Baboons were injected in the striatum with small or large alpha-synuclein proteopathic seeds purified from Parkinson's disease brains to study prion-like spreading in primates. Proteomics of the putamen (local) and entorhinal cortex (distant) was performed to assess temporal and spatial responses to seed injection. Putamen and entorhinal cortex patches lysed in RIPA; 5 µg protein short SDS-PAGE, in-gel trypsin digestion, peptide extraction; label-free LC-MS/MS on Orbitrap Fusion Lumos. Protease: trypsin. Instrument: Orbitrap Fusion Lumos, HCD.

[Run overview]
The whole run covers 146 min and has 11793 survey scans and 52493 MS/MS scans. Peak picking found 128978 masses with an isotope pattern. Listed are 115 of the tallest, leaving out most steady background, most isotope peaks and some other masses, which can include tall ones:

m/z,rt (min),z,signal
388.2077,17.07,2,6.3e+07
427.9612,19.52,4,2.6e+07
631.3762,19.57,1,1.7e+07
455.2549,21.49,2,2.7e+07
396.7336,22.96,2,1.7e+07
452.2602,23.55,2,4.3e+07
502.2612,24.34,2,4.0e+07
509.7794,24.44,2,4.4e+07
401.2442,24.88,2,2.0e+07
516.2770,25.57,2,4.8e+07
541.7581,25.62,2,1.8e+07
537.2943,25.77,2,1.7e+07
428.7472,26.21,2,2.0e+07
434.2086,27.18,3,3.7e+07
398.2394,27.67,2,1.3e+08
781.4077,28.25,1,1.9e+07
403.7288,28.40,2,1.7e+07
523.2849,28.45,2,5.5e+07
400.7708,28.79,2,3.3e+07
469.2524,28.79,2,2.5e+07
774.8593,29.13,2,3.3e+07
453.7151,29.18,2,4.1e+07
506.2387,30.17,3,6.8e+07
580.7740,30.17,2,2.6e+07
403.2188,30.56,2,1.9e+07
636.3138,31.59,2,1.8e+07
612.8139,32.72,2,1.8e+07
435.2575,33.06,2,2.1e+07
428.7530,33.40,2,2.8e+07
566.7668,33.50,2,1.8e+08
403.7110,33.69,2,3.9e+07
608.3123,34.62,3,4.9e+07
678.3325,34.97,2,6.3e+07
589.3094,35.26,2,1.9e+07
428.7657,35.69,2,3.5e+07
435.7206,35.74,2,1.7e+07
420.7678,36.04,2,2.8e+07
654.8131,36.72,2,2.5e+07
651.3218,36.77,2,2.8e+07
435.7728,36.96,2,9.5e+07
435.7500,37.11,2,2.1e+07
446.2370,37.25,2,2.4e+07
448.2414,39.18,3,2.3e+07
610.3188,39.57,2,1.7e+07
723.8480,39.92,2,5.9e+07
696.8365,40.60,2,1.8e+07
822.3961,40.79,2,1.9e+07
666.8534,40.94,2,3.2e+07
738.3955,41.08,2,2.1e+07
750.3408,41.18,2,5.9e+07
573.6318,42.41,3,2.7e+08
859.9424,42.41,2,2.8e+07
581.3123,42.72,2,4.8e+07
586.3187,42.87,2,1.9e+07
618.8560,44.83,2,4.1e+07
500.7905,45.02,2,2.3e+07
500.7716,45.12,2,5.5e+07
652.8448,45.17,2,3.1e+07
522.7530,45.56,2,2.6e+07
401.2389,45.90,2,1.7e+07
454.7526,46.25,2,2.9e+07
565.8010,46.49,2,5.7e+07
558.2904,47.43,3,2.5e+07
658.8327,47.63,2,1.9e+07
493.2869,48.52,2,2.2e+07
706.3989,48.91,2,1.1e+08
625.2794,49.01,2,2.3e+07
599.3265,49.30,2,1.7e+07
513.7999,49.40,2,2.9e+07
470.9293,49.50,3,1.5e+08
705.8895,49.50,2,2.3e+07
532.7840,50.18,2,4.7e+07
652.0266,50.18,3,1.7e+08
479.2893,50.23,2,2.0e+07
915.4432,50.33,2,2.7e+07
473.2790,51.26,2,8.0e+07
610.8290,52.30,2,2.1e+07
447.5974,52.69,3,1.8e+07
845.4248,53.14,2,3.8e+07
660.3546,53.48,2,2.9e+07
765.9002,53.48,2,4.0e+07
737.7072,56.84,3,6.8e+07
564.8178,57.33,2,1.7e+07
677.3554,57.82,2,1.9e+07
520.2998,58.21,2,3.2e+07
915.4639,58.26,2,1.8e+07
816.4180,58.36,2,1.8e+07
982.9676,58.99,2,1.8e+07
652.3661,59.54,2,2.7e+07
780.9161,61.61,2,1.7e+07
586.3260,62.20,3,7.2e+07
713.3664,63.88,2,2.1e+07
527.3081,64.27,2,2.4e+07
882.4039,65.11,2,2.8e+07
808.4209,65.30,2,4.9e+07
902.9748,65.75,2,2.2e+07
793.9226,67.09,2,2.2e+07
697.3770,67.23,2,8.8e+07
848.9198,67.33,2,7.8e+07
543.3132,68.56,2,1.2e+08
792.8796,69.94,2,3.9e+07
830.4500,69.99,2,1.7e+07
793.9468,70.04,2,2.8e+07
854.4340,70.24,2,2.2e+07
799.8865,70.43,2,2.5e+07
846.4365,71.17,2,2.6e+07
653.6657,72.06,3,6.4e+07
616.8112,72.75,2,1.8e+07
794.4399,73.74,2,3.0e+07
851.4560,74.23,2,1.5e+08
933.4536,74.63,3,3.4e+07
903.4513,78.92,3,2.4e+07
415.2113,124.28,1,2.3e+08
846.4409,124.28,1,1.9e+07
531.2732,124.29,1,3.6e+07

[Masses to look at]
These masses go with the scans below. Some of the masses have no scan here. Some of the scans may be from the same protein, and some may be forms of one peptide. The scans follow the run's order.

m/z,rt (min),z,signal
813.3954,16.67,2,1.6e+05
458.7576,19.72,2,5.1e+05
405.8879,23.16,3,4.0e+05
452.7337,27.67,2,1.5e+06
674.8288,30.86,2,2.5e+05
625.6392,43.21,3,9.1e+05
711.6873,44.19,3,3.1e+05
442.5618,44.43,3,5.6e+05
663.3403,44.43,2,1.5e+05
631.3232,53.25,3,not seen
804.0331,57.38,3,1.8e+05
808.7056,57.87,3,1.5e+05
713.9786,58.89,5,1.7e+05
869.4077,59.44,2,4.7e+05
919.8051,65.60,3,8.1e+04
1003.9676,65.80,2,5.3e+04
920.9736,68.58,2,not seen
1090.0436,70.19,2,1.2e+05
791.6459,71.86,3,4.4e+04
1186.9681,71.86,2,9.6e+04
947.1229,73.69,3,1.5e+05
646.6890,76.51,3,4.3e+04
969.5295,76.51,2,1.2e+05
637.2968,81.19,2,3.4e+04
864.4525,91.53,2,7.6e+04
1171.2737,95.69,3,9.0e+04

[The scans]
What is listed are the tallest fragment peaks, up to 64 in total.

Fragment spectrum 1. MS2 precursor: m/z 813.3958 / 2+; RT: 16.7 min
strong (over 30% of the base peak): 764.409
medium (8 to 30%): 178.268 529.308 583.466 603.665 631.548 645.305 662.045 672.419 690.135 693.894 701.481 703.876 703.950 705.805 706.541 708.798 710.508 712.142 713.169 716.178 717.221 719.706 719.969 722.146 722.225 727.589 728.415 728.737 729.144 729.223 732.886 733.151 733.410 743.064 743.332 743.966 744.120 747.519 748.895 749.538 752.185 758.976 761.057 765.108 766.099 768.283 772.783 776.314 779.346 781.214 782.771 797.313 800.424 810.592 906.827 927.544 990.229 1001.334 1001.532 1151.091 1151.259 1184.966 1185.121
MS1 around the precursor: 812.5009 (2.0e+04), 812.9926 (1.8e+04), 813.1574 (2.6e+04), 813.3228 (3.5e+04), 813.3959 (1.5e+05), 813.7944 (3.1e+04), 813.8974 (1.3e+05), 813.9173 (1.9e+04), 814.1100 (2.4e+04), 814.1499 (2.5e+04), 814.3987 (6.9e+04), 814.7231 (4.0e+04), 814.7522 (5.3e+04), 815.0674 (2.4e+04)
First choice: no confident match

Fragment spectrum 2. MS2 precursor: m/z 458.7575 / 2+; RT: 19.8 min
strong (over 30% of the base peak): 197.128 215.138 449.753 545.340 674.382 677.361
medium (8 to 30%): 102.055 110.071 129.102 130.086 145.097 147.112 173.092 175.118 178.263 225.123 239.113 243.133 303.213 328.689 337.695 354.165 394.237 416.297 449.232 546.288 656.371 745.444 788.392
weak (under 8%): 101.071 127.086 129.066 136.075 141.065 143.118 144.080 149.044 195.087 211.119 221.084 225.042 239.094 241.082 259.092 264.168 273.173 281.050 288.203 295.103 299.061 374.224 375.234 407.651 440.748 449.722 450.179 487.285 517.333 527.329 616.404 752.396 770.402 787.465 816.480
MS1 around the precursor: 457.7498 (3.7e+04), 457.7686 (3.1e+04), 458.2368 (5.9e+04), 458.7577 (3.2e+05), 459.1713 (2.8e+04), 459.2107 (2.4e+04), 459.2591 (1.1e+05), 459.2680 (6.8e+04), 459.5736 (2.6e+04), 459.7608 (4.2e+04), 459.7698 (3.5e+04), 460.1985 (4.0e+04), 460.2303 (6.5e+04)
First choice: ELEELRK
Conf.: possible
Alternatives: ELEEIRK (possible)
Assigned peaks for the leading candidate:
mz,ion
102.055,a1
129.102,y1-H2O
130.086,y1-NH3
147.112,y1
215.138,a2
225.123,b2-H2O
241.082,int. EE-H2O
243.133,b2
259.092,int. EE
264.168,y4-H2O^2+
273.173,y4^2+
303.213,y2
328.689,y5-H2O^2+
337.695,y5^2+
354.165,b3-H2O
394.237,y6^2+
416.297,y3
449.753,p-H2O^2+
527.329,y4-H2O
545.340,y4
656.371,y5-H2O
674.382,y5
752.396,b6-H2O
770.402,b6
787.465,y6

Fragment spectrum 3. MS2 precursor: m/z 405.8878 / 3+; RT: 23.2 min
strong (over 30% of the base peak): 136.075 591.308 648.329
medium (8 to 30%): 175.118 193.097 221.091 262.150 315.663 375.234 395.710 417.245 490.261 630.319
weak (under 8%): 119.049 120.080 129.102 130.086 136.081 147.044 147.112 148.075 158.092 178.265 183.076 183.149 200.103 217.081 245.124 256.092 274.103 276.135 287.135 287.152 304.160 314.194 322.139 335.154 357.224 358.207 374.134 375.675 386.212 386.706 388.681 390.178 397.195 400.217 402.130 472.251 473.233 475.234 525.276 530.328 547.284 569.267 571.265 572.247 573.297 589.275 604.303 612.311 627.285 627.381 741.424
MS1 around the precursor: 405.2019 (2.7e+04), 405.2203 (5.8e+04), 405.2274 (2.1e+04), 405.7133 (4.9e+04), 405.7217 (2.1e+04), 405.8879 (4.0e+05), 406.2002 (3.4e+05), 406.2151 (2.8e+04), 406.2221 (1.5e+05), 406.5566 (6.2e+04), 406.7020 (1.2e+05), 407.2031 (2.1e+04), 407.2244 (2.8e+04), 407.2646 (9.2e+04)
First choice: AQM(ox)KNPILER
Conf.: probable
Assigned peaks:
mz,ion
158.092,y1-NH3
175.118,y1
183.076,b2-NH3
200.103,b2
287.135,y2-NH3
304.160,y2
314.194,y5^2+
335.154,b6-NH3^2+
417.245,y3
475.234,b4
525.276,b5-CH4SO
530.328,y4
571.265,b5-H2O
572.247,b5-NH3
589.275,b5
627.381,y5
741.424,y6
Probable second peptide in the scan: YGTDLSR [z=2] - b2 221.091, y2 262.150, b3 322.139, y3 375.234, y4 490.261, y5 591.308, y6 648.329

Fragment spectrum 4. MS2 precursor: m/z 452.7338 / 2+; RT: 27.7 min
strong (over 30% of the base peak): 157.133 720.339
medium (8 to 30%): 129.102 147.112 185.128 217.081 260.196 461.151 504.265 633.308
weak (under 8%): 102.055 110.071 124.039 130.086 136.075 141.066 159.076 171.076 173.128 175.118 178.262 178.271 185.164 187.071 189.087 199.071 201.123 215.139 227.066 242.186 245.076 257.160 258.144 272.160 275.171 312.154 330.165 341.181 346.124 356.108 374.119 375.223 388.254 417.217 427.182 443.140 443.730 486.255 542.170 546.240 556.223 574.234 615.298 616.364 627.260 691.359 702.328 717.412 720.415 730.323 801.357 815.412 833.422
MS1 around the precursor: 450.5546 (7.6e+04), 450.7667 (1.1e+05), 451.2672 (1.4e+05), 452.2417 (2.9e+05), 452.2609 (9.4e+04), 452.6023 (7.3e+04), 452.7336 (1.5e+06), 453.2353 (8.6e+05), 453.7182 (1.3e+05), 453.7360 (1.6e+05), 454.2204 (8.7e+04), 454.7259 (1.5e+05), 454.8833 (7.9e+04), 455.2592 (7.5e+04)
First choice: ALSEEDLK
Conf.: confident
Assigned peaks:
mz,ion
102.055,immonium E
129.102,y1-H2O
130.086,y1-NH3
147.112,y1
157.133,a2
173.128,int. LS-CO
185.128,b2
189.087,int. SE-CO
199.071,int. SE-H2O
201.123,int. LS
217.081,int. SE
227.066,int. ED-H2O
242.186,y2-H2O
245.076,int. ED
260.196,y2
272.160,b3
312.154,int. LSE-H2O
330.165,int. LSE
346.124,int. SEE
356.108,int. EED-H2O
374.119,int. EED
375.223,y3
417.217,y7^2+
443.730,p-H2O^2+
461.151,int. SEED
486.255,y4-H2O
504.265,y4
615.298,y5-H2O
627.260,b6-H2O
633.308,y5
702.328,y6-H2O
720.339,y6
815.412,y7-H2O
833.422,y7

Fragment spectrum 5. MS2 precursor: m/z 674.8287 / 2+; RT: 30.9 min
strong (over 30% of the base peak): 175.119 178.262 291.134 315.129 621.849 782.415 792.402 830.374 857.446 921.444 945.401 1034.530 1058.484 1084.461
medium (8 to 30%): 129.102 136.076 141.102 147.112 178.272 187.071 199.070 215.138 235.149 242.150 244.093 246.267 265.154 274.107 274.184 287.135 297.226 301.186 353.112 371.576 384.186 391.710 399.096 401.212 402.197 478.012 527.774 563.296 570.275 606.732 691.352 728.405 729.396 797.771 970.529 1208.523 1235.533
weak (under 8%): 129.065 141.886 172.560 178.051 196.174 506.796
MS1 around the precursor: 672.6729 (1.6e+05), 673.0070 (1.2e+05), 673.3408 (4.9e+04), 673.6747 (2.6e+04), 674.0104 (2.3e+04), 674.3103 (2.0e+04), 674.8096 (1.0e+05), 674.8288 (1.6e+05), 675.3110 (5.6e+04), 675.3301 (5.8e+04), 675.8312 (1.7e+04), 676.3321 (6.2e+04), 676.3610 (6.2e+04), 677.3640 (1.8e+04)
First choice: ADQIETQQLM(ox)R
Conf.: confident
Assigned peaks:
mz,ion
175.119,y1
187.071,b2
287.135,a3
315.129,b3
563.296,y4
691.352,y5
728.405,y6-CH4SO
792.402,y6
857.446,y7-CH4SO
921.444,y7
970.529,y8-CH4SO
1034.530,y8

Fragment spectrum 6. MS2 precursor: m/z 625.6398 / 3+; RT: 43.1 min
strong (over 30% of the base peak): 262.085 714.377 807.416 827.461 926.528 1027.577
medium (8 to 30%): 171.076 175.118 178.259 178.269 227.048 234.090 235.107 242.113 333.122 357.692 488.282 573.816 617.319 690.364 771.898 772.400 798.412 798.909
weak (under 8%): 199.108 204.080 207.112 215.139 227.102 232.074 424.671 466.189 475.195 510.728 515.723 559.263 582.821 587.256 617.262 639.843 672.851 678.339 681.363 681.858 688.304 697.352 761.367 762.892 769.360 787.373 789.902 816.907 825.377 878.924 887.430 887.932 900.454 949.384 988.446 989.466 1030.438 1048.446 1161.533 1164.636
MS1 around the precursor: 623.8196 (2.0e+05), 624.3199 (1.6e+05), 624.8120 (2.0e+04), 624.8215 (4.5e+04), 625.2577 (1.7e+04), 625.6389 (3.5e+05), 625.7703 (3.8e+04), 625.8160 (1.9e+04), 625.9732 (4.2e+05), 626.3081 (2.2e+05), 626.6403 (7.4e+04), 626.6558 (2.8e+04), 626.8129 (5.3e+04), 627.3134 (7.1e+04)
First choice: TC(cam)AYTNHTVLPEALER
Conf.: confident
Assigned peaks:
mz,ion
175.118,y1
199.108,int. PE-CO
204.080,int. C(cam)A-CO
207.112,int. AY-CO
227.102,int. PE
232.074,int. C(cam)A
234.090,a2
235.107,int. AY
262.085,b2
333.122,b3
357.692,y6^2+
424.671,b7^2+
466.189,b8-H2O^2+
475.195,b8^2+
488.282,y4
515.723,b9-H2O^2+
573.816,y10-H2O^2+
582.821,y10^2+
617.319,y5
639.843,y11^2+
681.363,y12-H2O^2+
681.858,y12-NH3^2+
690.364,y12^2+
697.352,y6-NH3
714.377,y6
762.892,y13-H2O^2+
771.898,y13^2+
772.400,y13^2+ iso1
798.412,y14-H2O^2+
798.909,y14-NH3^2+
807.416,y14^2+
827.461,y7
878.924,y15-NH3^2+
887.430,y15^2+
887.932,y15^2+ iso1
926.528,y8
949.384,b8
1027.577,y9
1030.438,b9-H2O
1048.446,b9
1161.533,b10
1164.636,y10

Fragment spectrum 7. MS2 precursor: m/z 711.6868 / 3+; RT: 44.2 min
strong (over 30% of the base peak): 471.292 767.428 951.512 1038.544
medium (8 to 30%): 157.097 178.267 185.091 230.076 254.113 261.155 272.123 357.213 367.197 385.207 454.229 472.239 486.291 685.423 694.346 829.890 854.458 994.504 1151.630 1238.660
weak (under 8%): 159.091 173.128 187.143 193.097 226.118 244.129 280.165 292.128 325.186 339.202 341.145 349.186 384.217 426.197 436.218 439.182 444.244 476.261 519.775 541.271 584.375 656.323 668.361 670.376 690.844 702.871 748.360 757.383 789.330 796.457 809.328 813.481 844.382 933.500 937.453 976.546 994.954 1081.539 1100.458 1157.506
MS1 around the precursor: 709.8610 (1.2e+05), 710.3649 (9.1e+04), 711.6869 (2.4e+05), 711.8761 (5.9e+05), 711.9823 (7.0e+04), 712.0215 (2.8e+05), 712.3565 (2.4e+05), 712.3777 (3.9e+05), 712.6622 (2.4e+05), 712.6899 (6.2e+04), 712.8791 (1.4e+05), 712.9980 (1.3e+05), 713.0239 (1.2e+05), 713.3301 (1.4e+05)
First choice: GYKPPDEGPSEYQTIPLNK
Conf.: probable
Assigned peaks:
mz,ion
193.097,a2
244.129,y2-NH3
261.155,y2
325.186,int. PLN
349.186,b3
357.213,y3-NH3
439.182,int. PPDE
471.292,y4
584.375,y5
685.423,y6
796.457,y7-NH3
813.481,y7
844.382,b8
976.546,y8
1157.506,b11
Probable second peptide in the scan: SPSLSPSPPSPLEK [z=2] - b2 185.091, b3 272.123, b4 385.207, b5 472.239, y4 486.291, b7 656.323, y6 670.376, y7 767.428, y8 854.458, y9 951.512, y10 1038.544, y11 1151.630, y12 1238.660

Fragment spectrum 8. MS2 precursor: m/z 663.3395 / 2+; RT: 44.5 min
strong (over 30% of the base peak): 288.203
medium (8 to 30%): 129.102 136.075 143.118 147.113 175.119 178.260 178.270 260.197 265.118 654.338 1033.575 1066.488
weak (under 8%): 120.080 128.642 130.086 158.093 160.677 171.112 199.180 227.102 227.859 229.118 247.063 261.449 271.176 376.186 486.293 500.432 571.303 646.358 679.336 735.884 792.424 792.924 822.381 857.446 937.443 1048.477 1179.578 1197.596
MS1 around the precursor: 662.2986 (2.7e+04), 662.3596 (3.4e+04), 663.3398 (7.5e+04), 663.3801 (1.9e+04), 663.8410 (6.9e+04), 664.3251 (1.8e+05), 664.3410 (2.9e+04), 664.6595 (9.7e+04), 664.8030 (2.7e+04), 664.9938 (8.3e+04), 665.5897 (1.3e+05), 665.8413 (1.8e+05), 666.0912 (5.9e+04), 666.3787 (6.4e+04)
First choice: EYYDRLPELK
Conf.: confident
Assigned peaks:
mz,ion
129.102,y1-H2O
130.086,y1-NH3
136.075,immonium Y
147.113,y1
260.197,y2
265.118,a2
486.293,y4
654.338,p-H2O^2+
822.381,b6-H2O
937.443,b7
1033.575,y8
1048.477,b8-H2O
1066.488,b8
1179.578,b9

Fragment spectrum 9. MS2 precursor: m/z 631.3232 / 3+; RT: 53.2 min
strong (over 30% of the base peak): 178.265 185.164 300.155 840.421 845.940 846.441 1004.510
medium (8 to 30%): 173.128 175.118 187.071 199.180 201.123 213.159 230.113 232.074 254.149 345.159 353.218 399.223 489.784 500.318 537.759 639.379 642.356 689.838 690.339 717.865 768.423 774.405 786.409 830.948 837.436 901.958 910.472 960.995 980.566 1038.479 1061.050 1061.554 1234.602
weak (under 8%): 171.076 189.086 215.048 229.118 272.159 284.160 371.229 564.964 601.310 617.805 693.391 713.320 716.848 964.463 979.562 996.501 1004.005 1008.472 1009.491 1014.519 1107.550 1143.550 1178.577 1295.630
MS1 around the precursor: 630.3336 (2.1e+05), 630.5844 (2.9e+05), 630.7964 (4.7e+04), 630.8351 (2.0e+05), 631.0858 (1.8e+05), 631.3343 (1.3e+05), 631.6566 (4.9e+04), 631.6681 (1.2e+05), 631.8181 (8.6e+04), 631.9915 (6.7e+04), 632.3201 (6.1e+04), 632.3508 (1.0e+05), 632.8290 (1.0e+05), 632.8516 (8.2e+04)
First choice: AC(cam)LISLGYDIGNDPQKK
Conf.: probable
Assigned peaks:
mz,ion
232.074,b2
345.159,b3
500.318,y4
617.805,y11^2+
717.865,y13^2+
774.405,y14^2+
786.409,y7
830.948,y15^2+
901.958,y16-H2O^2+
996.501,y9-H2O
1014.519,y9
1234.602,y11
Probable second peptide in the scan: ADLVLSTQPGREEGSPLELEHLK [z=4] - b2 187.071, b3 300.155, b4 399.223, y5 639.379, y6 768.423

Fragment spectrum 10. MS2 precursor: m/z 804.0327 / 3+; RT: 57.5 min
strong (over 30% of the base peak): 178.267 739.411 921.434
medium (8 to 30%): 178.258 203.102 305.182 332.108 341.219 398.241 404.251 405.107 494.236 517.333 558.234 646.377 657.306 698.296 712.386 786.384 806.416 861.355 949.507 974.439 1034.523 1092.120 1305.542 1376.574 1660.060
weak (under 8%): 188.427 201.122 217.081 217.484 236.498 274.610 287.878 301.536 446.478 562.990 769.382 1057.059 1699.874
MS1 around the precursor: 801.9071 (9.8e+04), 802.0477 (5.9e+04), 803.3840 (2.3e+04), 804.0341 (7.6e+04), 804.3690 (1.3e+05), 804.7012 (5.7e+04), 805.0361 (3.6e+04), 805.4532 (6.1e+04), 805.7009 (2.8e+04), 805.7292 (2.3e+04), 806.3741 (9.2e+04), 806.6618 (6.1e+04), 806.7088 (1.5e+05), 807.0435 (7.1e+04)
First choice: TEGC(cam)HIYLSEDALDC(cam)EIVSAK
Conf.: confident
Assigned peaks:
mz,ion
201.122,y2-NH3
203.102,a2
305.182,y3
332.108,int. SED
404.251,y4
405.107,int. DC(cam)E
517.333,y5
646.377,y6
698.296,b6
806.416,y7
861.355,b7
921.434,y8
974.439,b8
1034.523,y9
1305.542,b11
1376.574,b12

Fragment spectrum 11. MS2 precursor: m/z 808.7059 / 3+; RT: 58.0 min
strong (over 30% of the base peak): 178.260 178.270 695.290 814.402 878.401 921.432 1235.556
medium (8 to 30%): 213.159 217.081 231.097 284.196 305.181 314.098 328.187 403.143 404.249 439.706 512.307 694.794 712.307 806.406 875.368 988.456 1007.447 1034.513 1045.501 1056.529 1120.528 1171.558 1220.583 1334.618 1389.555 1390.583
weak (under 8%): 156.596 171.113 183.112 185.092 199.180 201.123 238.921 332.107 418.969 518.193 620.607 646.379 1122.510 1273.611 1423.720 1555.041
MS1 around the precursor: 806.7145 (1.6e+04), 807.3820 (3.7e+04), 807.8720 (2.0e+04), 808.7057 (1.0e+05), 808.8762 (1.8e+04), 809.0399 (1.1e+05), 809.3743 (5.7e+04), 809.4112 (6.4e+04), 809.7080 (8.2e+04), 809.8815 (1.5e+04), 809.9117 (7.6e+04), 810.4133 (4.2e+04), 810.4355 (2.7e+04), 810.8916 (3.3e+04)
Against scan 10, this peptide measures about 14.02 Da heavier. The peaks in common include scan 10's y3, y4, y6, y7, y8 and y9. Moved by the same mass: that scan's b6 to 712.307, b7 to 875.368, b8 to 988.456, b12 to 1390.583.
First choice: TEGC(pam)HIYLSEDALDC(cam)EIVSAK
Conf.: likely
Assigned peaks:
mz,ion
201.123,y2-NH3
231.097,b2
305.181,y3
314.098,int. SED-H2O
332.107,int. SED
403.143,int. SEDA
404.249,y4
518.193,int. LDC(cam)E
646.379,y6
712.307,b6
806.406,y7
875.368,b7
921.432,y8
988.456,b8
1034.513,y9
1220.583,y11
1390.583,b12

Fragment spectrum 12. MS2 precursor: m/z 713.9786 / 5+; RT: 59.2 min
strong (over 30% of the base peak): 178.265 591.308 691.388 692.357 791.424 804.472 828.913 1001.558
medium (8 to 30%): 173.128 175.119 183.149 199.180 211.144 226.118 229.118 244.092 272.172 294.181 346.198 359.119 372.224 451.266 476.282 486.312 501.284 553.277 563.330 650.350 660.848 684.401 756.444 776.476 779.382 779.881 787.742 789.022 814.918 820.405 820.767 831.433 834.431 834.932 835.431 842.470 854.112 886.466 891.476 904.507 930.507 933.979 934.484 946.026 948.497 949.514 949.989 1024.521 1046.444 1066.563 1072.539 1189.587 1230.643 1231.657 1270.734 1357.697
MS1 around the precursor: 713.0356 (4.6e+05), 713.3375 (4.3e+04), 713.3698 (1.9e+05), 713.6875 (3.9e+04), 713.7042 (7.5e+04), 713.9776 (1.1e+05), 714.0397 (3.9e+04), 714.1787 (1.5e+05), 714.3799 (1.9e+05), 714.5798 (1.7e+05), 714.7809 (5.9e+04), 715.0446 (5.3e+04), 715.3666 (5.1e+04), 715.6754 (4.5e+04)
First choice: LIQHAQIPPEDSEIITNMAH(cam)LGVPIVTDSTLR
Conf.: unlikely
Alternatives: LIQHAQIPPE(cam)DSEIITNMAHLGVPIVTDSTLR (unlikely); LIQHAQIPPEDSE(cam)IITNMAHLGVPIVTDSTLR (unlikely); LIQHAQIPPED(cam)SEIITNMAHLGVPIVTDSTLR (unlikely)
Assigned peaks for the leading candidate:
mz,ion
175.119,y1
183.149,int. IP-CO
199.180,a2
211.144,int. IP
346.198,b6^2+
372.224,y3-NH3
451.266,b8^2+
476.282,y4
501.284,y9^2+
563.330,b5
591.308,y5
691.388,b6
692.357,y6
776.476,a7
791.424,y7
804.472,b7
834.431,b15-NH3^2+
834.932,b15-NH3^2+ iso1
835.431,b15-NH3^2+ iso2
904.507,y8
1001.558,y9
1270.734,y12

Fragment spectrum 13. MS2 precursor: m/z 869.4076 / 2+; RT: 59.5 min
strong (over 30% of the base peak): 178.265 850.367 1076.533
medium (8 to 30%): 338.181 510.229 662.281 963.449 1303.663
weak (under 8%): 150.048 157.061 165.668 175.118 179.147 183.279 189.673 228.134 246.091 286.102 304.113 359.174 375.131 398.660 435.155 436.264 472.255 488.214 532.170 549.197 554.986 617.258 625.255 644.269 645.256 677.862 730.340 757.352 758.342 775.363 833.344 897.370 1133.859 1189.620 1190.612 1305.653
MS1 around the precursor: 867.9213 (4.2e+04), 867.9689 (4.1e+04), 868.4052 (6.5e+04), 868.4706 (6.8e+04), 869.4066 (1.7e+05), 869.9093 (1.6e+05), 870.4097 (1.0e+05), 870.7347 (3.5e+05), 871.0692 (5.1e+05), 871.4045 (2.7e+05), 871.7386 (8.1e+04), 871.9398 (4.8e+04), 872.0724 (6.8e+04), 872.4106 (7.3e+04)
First choice: SSEMNILIPQDGDYR
Conf.: confident
Assigned peaks:
mz,ion
157.061,b2-H2O
175.118,y1
228.134,int. NI
246.091,int. MN
286.102,b3-H2O
304.113,b3
338.181,y2
359.174,int. MNI
375.131,int. EMN
435.155,b4
472.255,int. MNIL
488.214,int. EMNI
510.229,y4
532.170,b5-NH3
549.197,b5
625.255,y5
644.269,b6-H2O
645.256,b6-NH3
662.281,b6
757.352,b7-H2O
758.342,b7-NH3
775.363,b7
833.344,y7-NH3
850.367,y7
963.449,y8
1076.533,y9
1189.620,y10
1190.612,y10 iso1
1303.663,y11

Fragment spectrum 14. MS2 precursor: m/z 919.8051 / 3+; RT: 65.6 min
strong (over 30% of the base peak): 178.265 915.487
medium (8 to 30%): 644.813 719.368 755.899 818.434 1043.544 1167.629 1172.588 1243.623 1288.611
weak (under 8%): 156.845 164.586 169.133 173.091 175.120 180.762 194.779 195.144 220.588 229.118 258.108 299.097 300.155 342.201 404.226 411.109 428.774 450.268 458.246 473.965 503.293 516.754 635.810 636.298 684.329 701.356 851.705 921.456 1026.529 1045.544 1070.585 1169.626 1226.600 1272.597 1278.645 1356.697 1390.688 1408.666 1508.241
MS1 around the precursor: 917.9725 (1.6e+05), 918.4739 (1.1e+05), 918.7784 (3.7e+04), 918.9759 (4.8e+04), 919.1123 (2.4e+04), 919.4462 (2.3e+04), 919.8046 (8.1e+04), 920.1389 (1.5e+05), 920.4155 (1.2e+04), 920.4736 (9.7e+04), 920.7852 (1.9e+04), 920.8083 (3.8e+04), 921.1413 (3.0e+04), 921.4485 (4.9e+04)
First choice: QKEVNENFAIDLIAEQPVSEVQTR
Conf.: confident
Assigned peaks:
mz,ion
175.120,y1
229.118,int. EV
258.108,int. EQ
300.155,b5^2+
342.201,int. IDL
404.226,y3
458.246,y8^2+
503.293,y4
635.810,b11-H2O^2+
636.298,b11-NH3^2+
644.813,b11^2+
701.356,b12^2+
719.368,y6
818.434,y7
915.487,y8
1026.529,y9-NH3
1043.544,y9
1172.588,y10
1226.600,y11-NH3
1243.623,y11
1288.611,b11
1356.697,y12

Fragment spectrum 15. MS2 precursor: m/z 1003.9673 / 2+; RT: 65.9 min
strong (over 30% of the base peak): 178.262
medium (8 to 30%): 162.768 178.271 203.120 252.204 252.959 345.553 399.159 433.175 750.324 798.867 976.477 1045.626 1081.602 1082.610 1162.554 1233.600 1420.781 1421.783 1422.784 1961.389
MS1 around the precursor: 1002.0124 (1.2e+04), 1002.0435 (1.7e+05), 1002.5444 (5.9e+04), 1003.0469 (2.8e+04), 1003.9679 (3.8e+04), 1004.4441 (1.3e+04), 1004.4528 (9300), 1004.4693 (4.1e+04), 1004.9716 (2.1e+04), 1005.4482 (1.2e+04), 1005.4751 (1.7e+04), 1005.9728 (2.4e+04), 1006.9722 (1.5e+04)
First choice: MVSDINNAWGC(cam)LEQVE(me)K
Conf.: unlikely
Alternatives: MVSDINNAWGC(cam)LE(me)QVEK (unlikely)
Assigned peaks for the leading candidate:
mz,ion
203.120,a2
433.175,b4
976.477,y8
1162.554,y9
1233.600,y10

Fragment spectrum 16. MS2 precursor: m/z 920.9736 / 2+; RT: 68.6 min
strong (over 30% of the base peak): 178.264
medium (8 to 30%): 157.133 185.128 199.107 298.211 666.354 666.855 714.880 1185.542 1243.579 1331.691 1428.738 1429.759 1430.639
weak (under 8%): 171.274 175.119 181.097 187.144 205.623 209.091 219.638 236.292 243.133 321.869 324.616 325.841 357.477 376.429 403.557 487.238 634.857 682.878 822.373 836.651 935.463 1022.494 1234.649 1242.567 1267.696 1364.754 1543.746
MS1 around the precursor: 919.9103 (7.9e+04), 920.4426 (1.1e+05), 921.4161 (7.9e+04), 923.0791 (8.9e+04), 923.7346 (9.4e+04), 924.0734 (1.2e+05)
First choice: ALLISTGYSLGEAEFNR
Conf.: confident
Assigned peaks:
mz,ion
157.133,a2
175.119,y1
185.128,b2
298.211,b3
822.373,y7
935.463,y8
1022.494,y9
1185.542,y10
1242.567,y11
1243.579,y11 iso1
1430.639,y13
1543.746,y14

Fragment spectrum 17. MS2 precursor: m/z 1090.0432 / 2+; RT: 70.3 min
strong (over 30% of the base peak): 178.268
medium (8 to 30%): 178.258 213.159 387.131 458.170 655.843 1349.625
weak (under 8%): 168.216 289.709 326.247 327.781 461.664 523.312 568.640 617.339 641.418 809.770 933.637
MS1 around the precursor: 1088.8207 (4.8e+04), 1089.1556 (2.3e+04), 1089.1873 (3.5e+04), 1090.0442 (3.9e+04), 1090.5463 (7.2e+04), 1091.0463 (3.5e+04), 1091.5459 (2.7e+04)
First choice: VLLFQTQSQEEMQGWINK
Conf.: possible
Assigned peaks:
mz,ion
213.159,b2
326.247,b3
617.339,y5
1349.625,y11

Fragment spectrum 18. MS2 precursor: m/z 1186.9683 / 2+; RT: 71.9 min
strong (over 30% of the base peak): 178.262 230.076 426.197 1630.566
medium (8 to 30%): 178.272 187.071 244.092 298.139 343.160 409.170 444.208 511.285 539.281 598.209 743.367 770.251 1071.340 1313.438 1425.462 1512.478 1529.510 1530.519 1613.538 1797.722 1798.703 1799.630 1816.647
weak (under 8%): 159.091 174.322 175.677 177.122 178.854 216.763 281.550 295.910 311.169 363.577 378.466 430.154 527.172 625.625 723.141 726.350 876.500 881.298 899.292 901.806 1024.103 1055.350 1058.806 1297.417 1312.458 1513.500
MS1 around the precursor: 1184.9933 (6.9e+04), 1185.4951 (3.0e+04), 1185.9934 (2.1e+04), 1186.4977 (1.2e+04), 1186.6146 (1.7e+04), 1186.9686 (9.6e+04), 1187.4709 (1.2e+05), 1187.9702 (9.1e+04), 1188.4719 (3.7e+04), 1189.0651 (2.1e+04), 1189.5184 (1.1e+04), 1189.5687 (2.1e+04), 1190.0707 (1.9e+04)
First choice: DNLTLWTSENQGDEGDAGEGEN, carrying a sodium ion in place of a proton (+21.982 Da) at an undetermined site
Conf.: probable
Assigned peaks:
mz,ion
159.091,immonium W
187.071,int. EG
230.076,b2
244.092,y2-H2O
343.160,b3
426.197,b4-H2O
430.154,int. QGDE
444.208,b4
527.172,y5
539.281,b5-H2O
598.209,y6
726.350,b6-NH3
743.367,b6
770.251,y8
881.298,y9-H2O
899.292,y9
1071.340,y11
1313.438,y13
1425.462,y14-NH3
1512.478,y15-NH3
1529.510,y15
1530.519,y15 iso1
1613.538,y16-NH3
1630.566,y16
1799.630,y17-NH3
1816.647,y17

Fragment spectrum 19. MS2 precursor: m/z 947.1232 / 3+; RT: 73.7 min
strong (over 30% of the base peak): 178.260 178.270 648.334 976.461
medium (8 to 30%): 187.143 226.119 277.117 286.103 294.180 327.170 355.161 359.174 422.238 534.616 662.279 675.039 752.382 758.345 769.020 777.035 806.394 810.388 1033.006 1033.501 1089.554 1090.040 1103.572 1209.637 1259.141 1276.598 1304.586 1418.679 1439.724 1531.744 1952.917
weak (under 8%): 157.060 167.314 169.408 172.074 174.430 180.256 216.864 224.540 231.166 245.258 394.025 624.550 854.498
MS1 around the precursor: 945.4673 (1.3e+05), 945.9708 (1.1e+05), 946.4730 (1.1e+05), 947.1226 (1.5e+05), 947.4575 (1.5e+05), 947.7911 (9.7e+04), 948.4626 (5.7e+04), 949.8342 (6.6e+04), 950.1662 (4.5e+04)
First choice: SSEMNILIPQDGDYREFPVPEQFK
Conf.: probable
Assigned peaks:
mz,ion
157.060,b2-H2O
286.103,b3-H2O
294.180,y2
355.161,int. PEQ
359.174,int. MNI
422.238,y3
648.334,y5
662.279,b6
758.345,b7-NH3
806.394,y13^2+
976.461,y16^2+
1033.006,y17^2+
1033.501,y17^2+ iso1
1089.554,y18^2+
1439.724,y11

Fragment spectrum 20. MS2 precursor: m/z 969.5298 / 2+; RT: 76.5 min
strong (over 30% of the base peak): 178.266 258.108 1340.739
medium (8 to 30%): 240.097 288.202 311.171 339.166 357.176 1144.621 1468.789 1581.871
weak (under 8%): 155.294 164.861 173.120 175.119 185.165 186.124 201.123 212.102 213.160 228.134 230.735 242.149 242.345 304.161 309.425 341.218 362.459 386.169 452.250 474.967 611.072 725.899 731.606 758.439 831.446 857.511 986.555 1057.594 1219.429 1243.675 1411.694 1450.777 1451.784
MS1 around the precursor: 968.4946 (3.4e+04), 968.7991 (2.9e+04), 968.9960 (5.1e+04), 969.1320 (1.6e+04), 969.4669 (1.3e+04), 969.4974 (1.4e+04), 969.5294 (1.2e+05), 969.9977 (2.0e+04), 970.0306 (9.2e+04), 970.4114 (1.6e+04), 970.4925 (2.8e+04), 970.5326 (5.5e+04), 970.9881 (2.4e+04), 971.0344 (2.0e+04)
First choice: EQVLQPVSAEVLELDIR
Conf.: confident
Assigned peaks:
mz,ion
175.119,y1
185.165,int. VL-CO
213.160,int. VL
228.134,int. QV
240.097,b2-H2O
242.149,int. LQ
258.108,b2
288.202,y2
339.166,b3-H2O
341.218,int. QVL
357.176,b3
452.250,b4-H2O
725.899,y13-H2O^2+
758.439,y6
857.511,y7
986.555,y8
1057.594,y9
1144.621,y10
1243.675,y11
1340.739,y12
1450.777,y13-H2O
1451.784,y13-NH3
1468.789,y13
1581.871,y14

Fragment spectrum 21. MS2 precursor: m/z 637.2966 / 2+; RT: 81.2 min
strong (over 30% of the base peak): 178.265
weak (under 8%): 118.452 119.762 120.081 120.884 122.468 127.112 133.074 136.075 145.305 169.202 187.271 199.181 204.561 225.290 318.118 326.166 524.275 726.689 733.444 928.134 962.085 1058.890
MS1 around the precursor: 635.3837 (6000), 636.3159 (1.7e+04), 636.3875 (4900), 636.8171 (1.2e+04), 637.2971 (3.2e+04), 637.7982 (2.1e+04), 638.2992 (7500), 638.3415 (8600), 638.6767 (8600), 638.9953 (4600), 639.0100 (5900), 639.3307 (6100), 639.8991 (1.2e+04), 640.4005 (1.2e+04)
First choice: FC(cam)KNAEEFTK
Conf.: possible
Assigned peaks:
mz,ion
120.081,immonium F
524.275,y4

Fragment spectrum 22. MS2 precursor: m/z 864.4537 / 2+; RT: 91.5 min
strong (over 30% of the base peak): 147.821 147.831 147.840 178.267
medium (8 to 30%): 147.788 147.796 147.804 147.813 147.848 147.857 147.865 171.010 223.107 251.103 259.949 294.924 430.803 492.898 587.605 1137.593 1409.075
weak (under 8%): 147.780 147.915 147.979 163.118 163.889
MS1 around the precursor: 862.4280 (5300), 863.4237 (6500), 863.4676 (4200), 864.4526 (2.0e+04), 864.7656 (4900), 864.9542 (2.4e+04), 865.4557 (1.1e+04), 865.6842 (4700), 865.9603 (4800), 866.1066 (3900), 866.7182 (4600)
First choice: SYLNIWSELQAYIK
Conf.: possible
Assigned peaks:
mz,ion
223.107,a2
251.103,b2
1137.593,y9

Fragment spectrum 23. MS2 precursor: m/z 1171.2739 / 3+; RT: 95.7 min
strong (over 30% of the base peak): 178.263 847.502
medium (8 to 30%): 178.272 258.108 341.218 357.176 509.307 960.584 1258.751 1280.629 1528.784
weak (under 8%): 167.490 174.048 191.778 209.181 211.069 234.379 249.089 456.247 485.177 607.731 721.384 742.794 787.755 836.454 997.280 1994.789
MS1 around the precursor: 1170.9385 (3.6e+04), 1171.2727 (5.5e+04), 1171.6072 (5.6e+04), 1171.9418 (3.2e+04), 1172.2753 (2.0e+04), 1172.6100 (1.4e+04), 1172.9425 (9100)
First choice: AGEVVPPAVYQFSQYVC(cam)QQTGLQIPQLPAPPK selected as M+1
Conf.: probable
Assigned peaks:
mz,ion
258.108,b3
341.218,y3
357.176,b4
456.247,b5
509.307,y5
721.384,b8
847.502,y8
960.584,y9
1258.751,y12

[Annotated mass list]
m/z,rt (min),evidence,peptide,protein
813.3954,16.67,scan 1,no label,-
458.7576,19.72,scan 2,ELEELRK (I or L uncertain),E2 ubiquitin-conjugating enzyme (A0A2I3M239)
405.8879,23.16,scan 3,AQM(ox)KNPILER,STXBP1
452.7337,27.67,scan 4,ALSEEDLK,PSD3
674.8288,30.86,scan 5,ADQIETQQLM(ox)R,EHD3
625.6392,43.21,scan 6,TC(cam)AYTNHTVLPEALER,PYGB
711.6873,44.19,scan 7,GYKPPDEGPSEYQTIPLNK,COPS5
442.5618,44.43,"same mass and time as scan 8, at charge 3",EYYDRLPELK,PYGB
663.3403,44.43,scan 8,EYYDRLPELK,PYGB
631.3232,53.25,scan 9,AC(cam)LISLGYDIGNDPQKK,ACTN1
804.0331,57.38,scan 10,TEGC(cam)HIYLSEDALDC(cam)EIVSAK,CAP2
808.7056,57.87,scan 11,TEGC(pam)HIYLSEDALDC(cam)EIVSAK (uncertain),"CAP2, if the peptide is right"
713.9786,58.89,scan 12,LIQHAQIPPEDSEIITNMAH(cam)LGVPIVTDSTLR (only a guess),"STXBP1, if the peptide is right"
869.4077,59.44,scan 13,SSEMNILIPQDGDYR,CAP2
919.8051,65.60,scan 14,QKEVNENFAIDLIAEQPVSEVQTR,NDUFS6
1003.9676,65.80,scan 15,MVSDINNAWGC(cam)LEQVE(me)K (only a guess),"ACTN1, if the peptide is right"
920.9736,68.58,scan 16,ALLISTGYSLGEAEFNR,ACTN4
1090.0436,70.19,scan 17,VLLFQTQSQEEMQGWINK (uncertain),"PSD3, if the peptide is right"
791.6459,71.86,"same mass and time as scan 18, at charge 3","DNLTLWTSENQGDEGDAGEGEN and a sodium ion in place of a proton (+21.982 Da), position not fixed by the fragments",YWHAB
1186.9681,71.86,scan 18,DNLTLWTSENQGDEGDAGEGEN with a sodium ion in place of a proton (+21.982 Da); the site is not settled,YWHAB
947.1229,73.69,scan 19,SSEMNILIPQDGDYREFPVPEQFK,CAP2
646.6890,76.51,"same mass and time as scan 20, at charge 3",EQVLQPVSAEVLELDIR,GNL1
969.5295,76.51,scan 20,EQVLQPVSAEVLELDIR,GNL1
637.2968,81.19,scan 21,FC(cam)KNAEEFTK (uncertain),"E2 ubiquitin-conjugating enzyme (A0A2I3M239), if the peptide is right"
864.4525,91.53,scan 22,SYLNIWSELQAYIK (uncertain),"CAP2, if the peptide is right"
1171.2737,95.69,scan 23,AGEVVPPAVYQFSQYVC(cam)QQTGLQIPQLPAPPK selected as M+1,MICOS13

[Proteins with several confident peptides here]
- Scans 6 and 8: 2 peptides of Alpha-1,4 glucan phosphorylase (PYGB, A0A096NVV1, Papio anubis). These scans cover residues 372-387 and 731-740 of its 843 residues.
- Scans 10, 13 and 19: 3 peptides of Adenylyl cyclase-associated protein (CAP2, A0A096NL41, Papio anubis). These scans cover residues 416-460 of its 477 residues. Scans 11 and 22 may belong here too.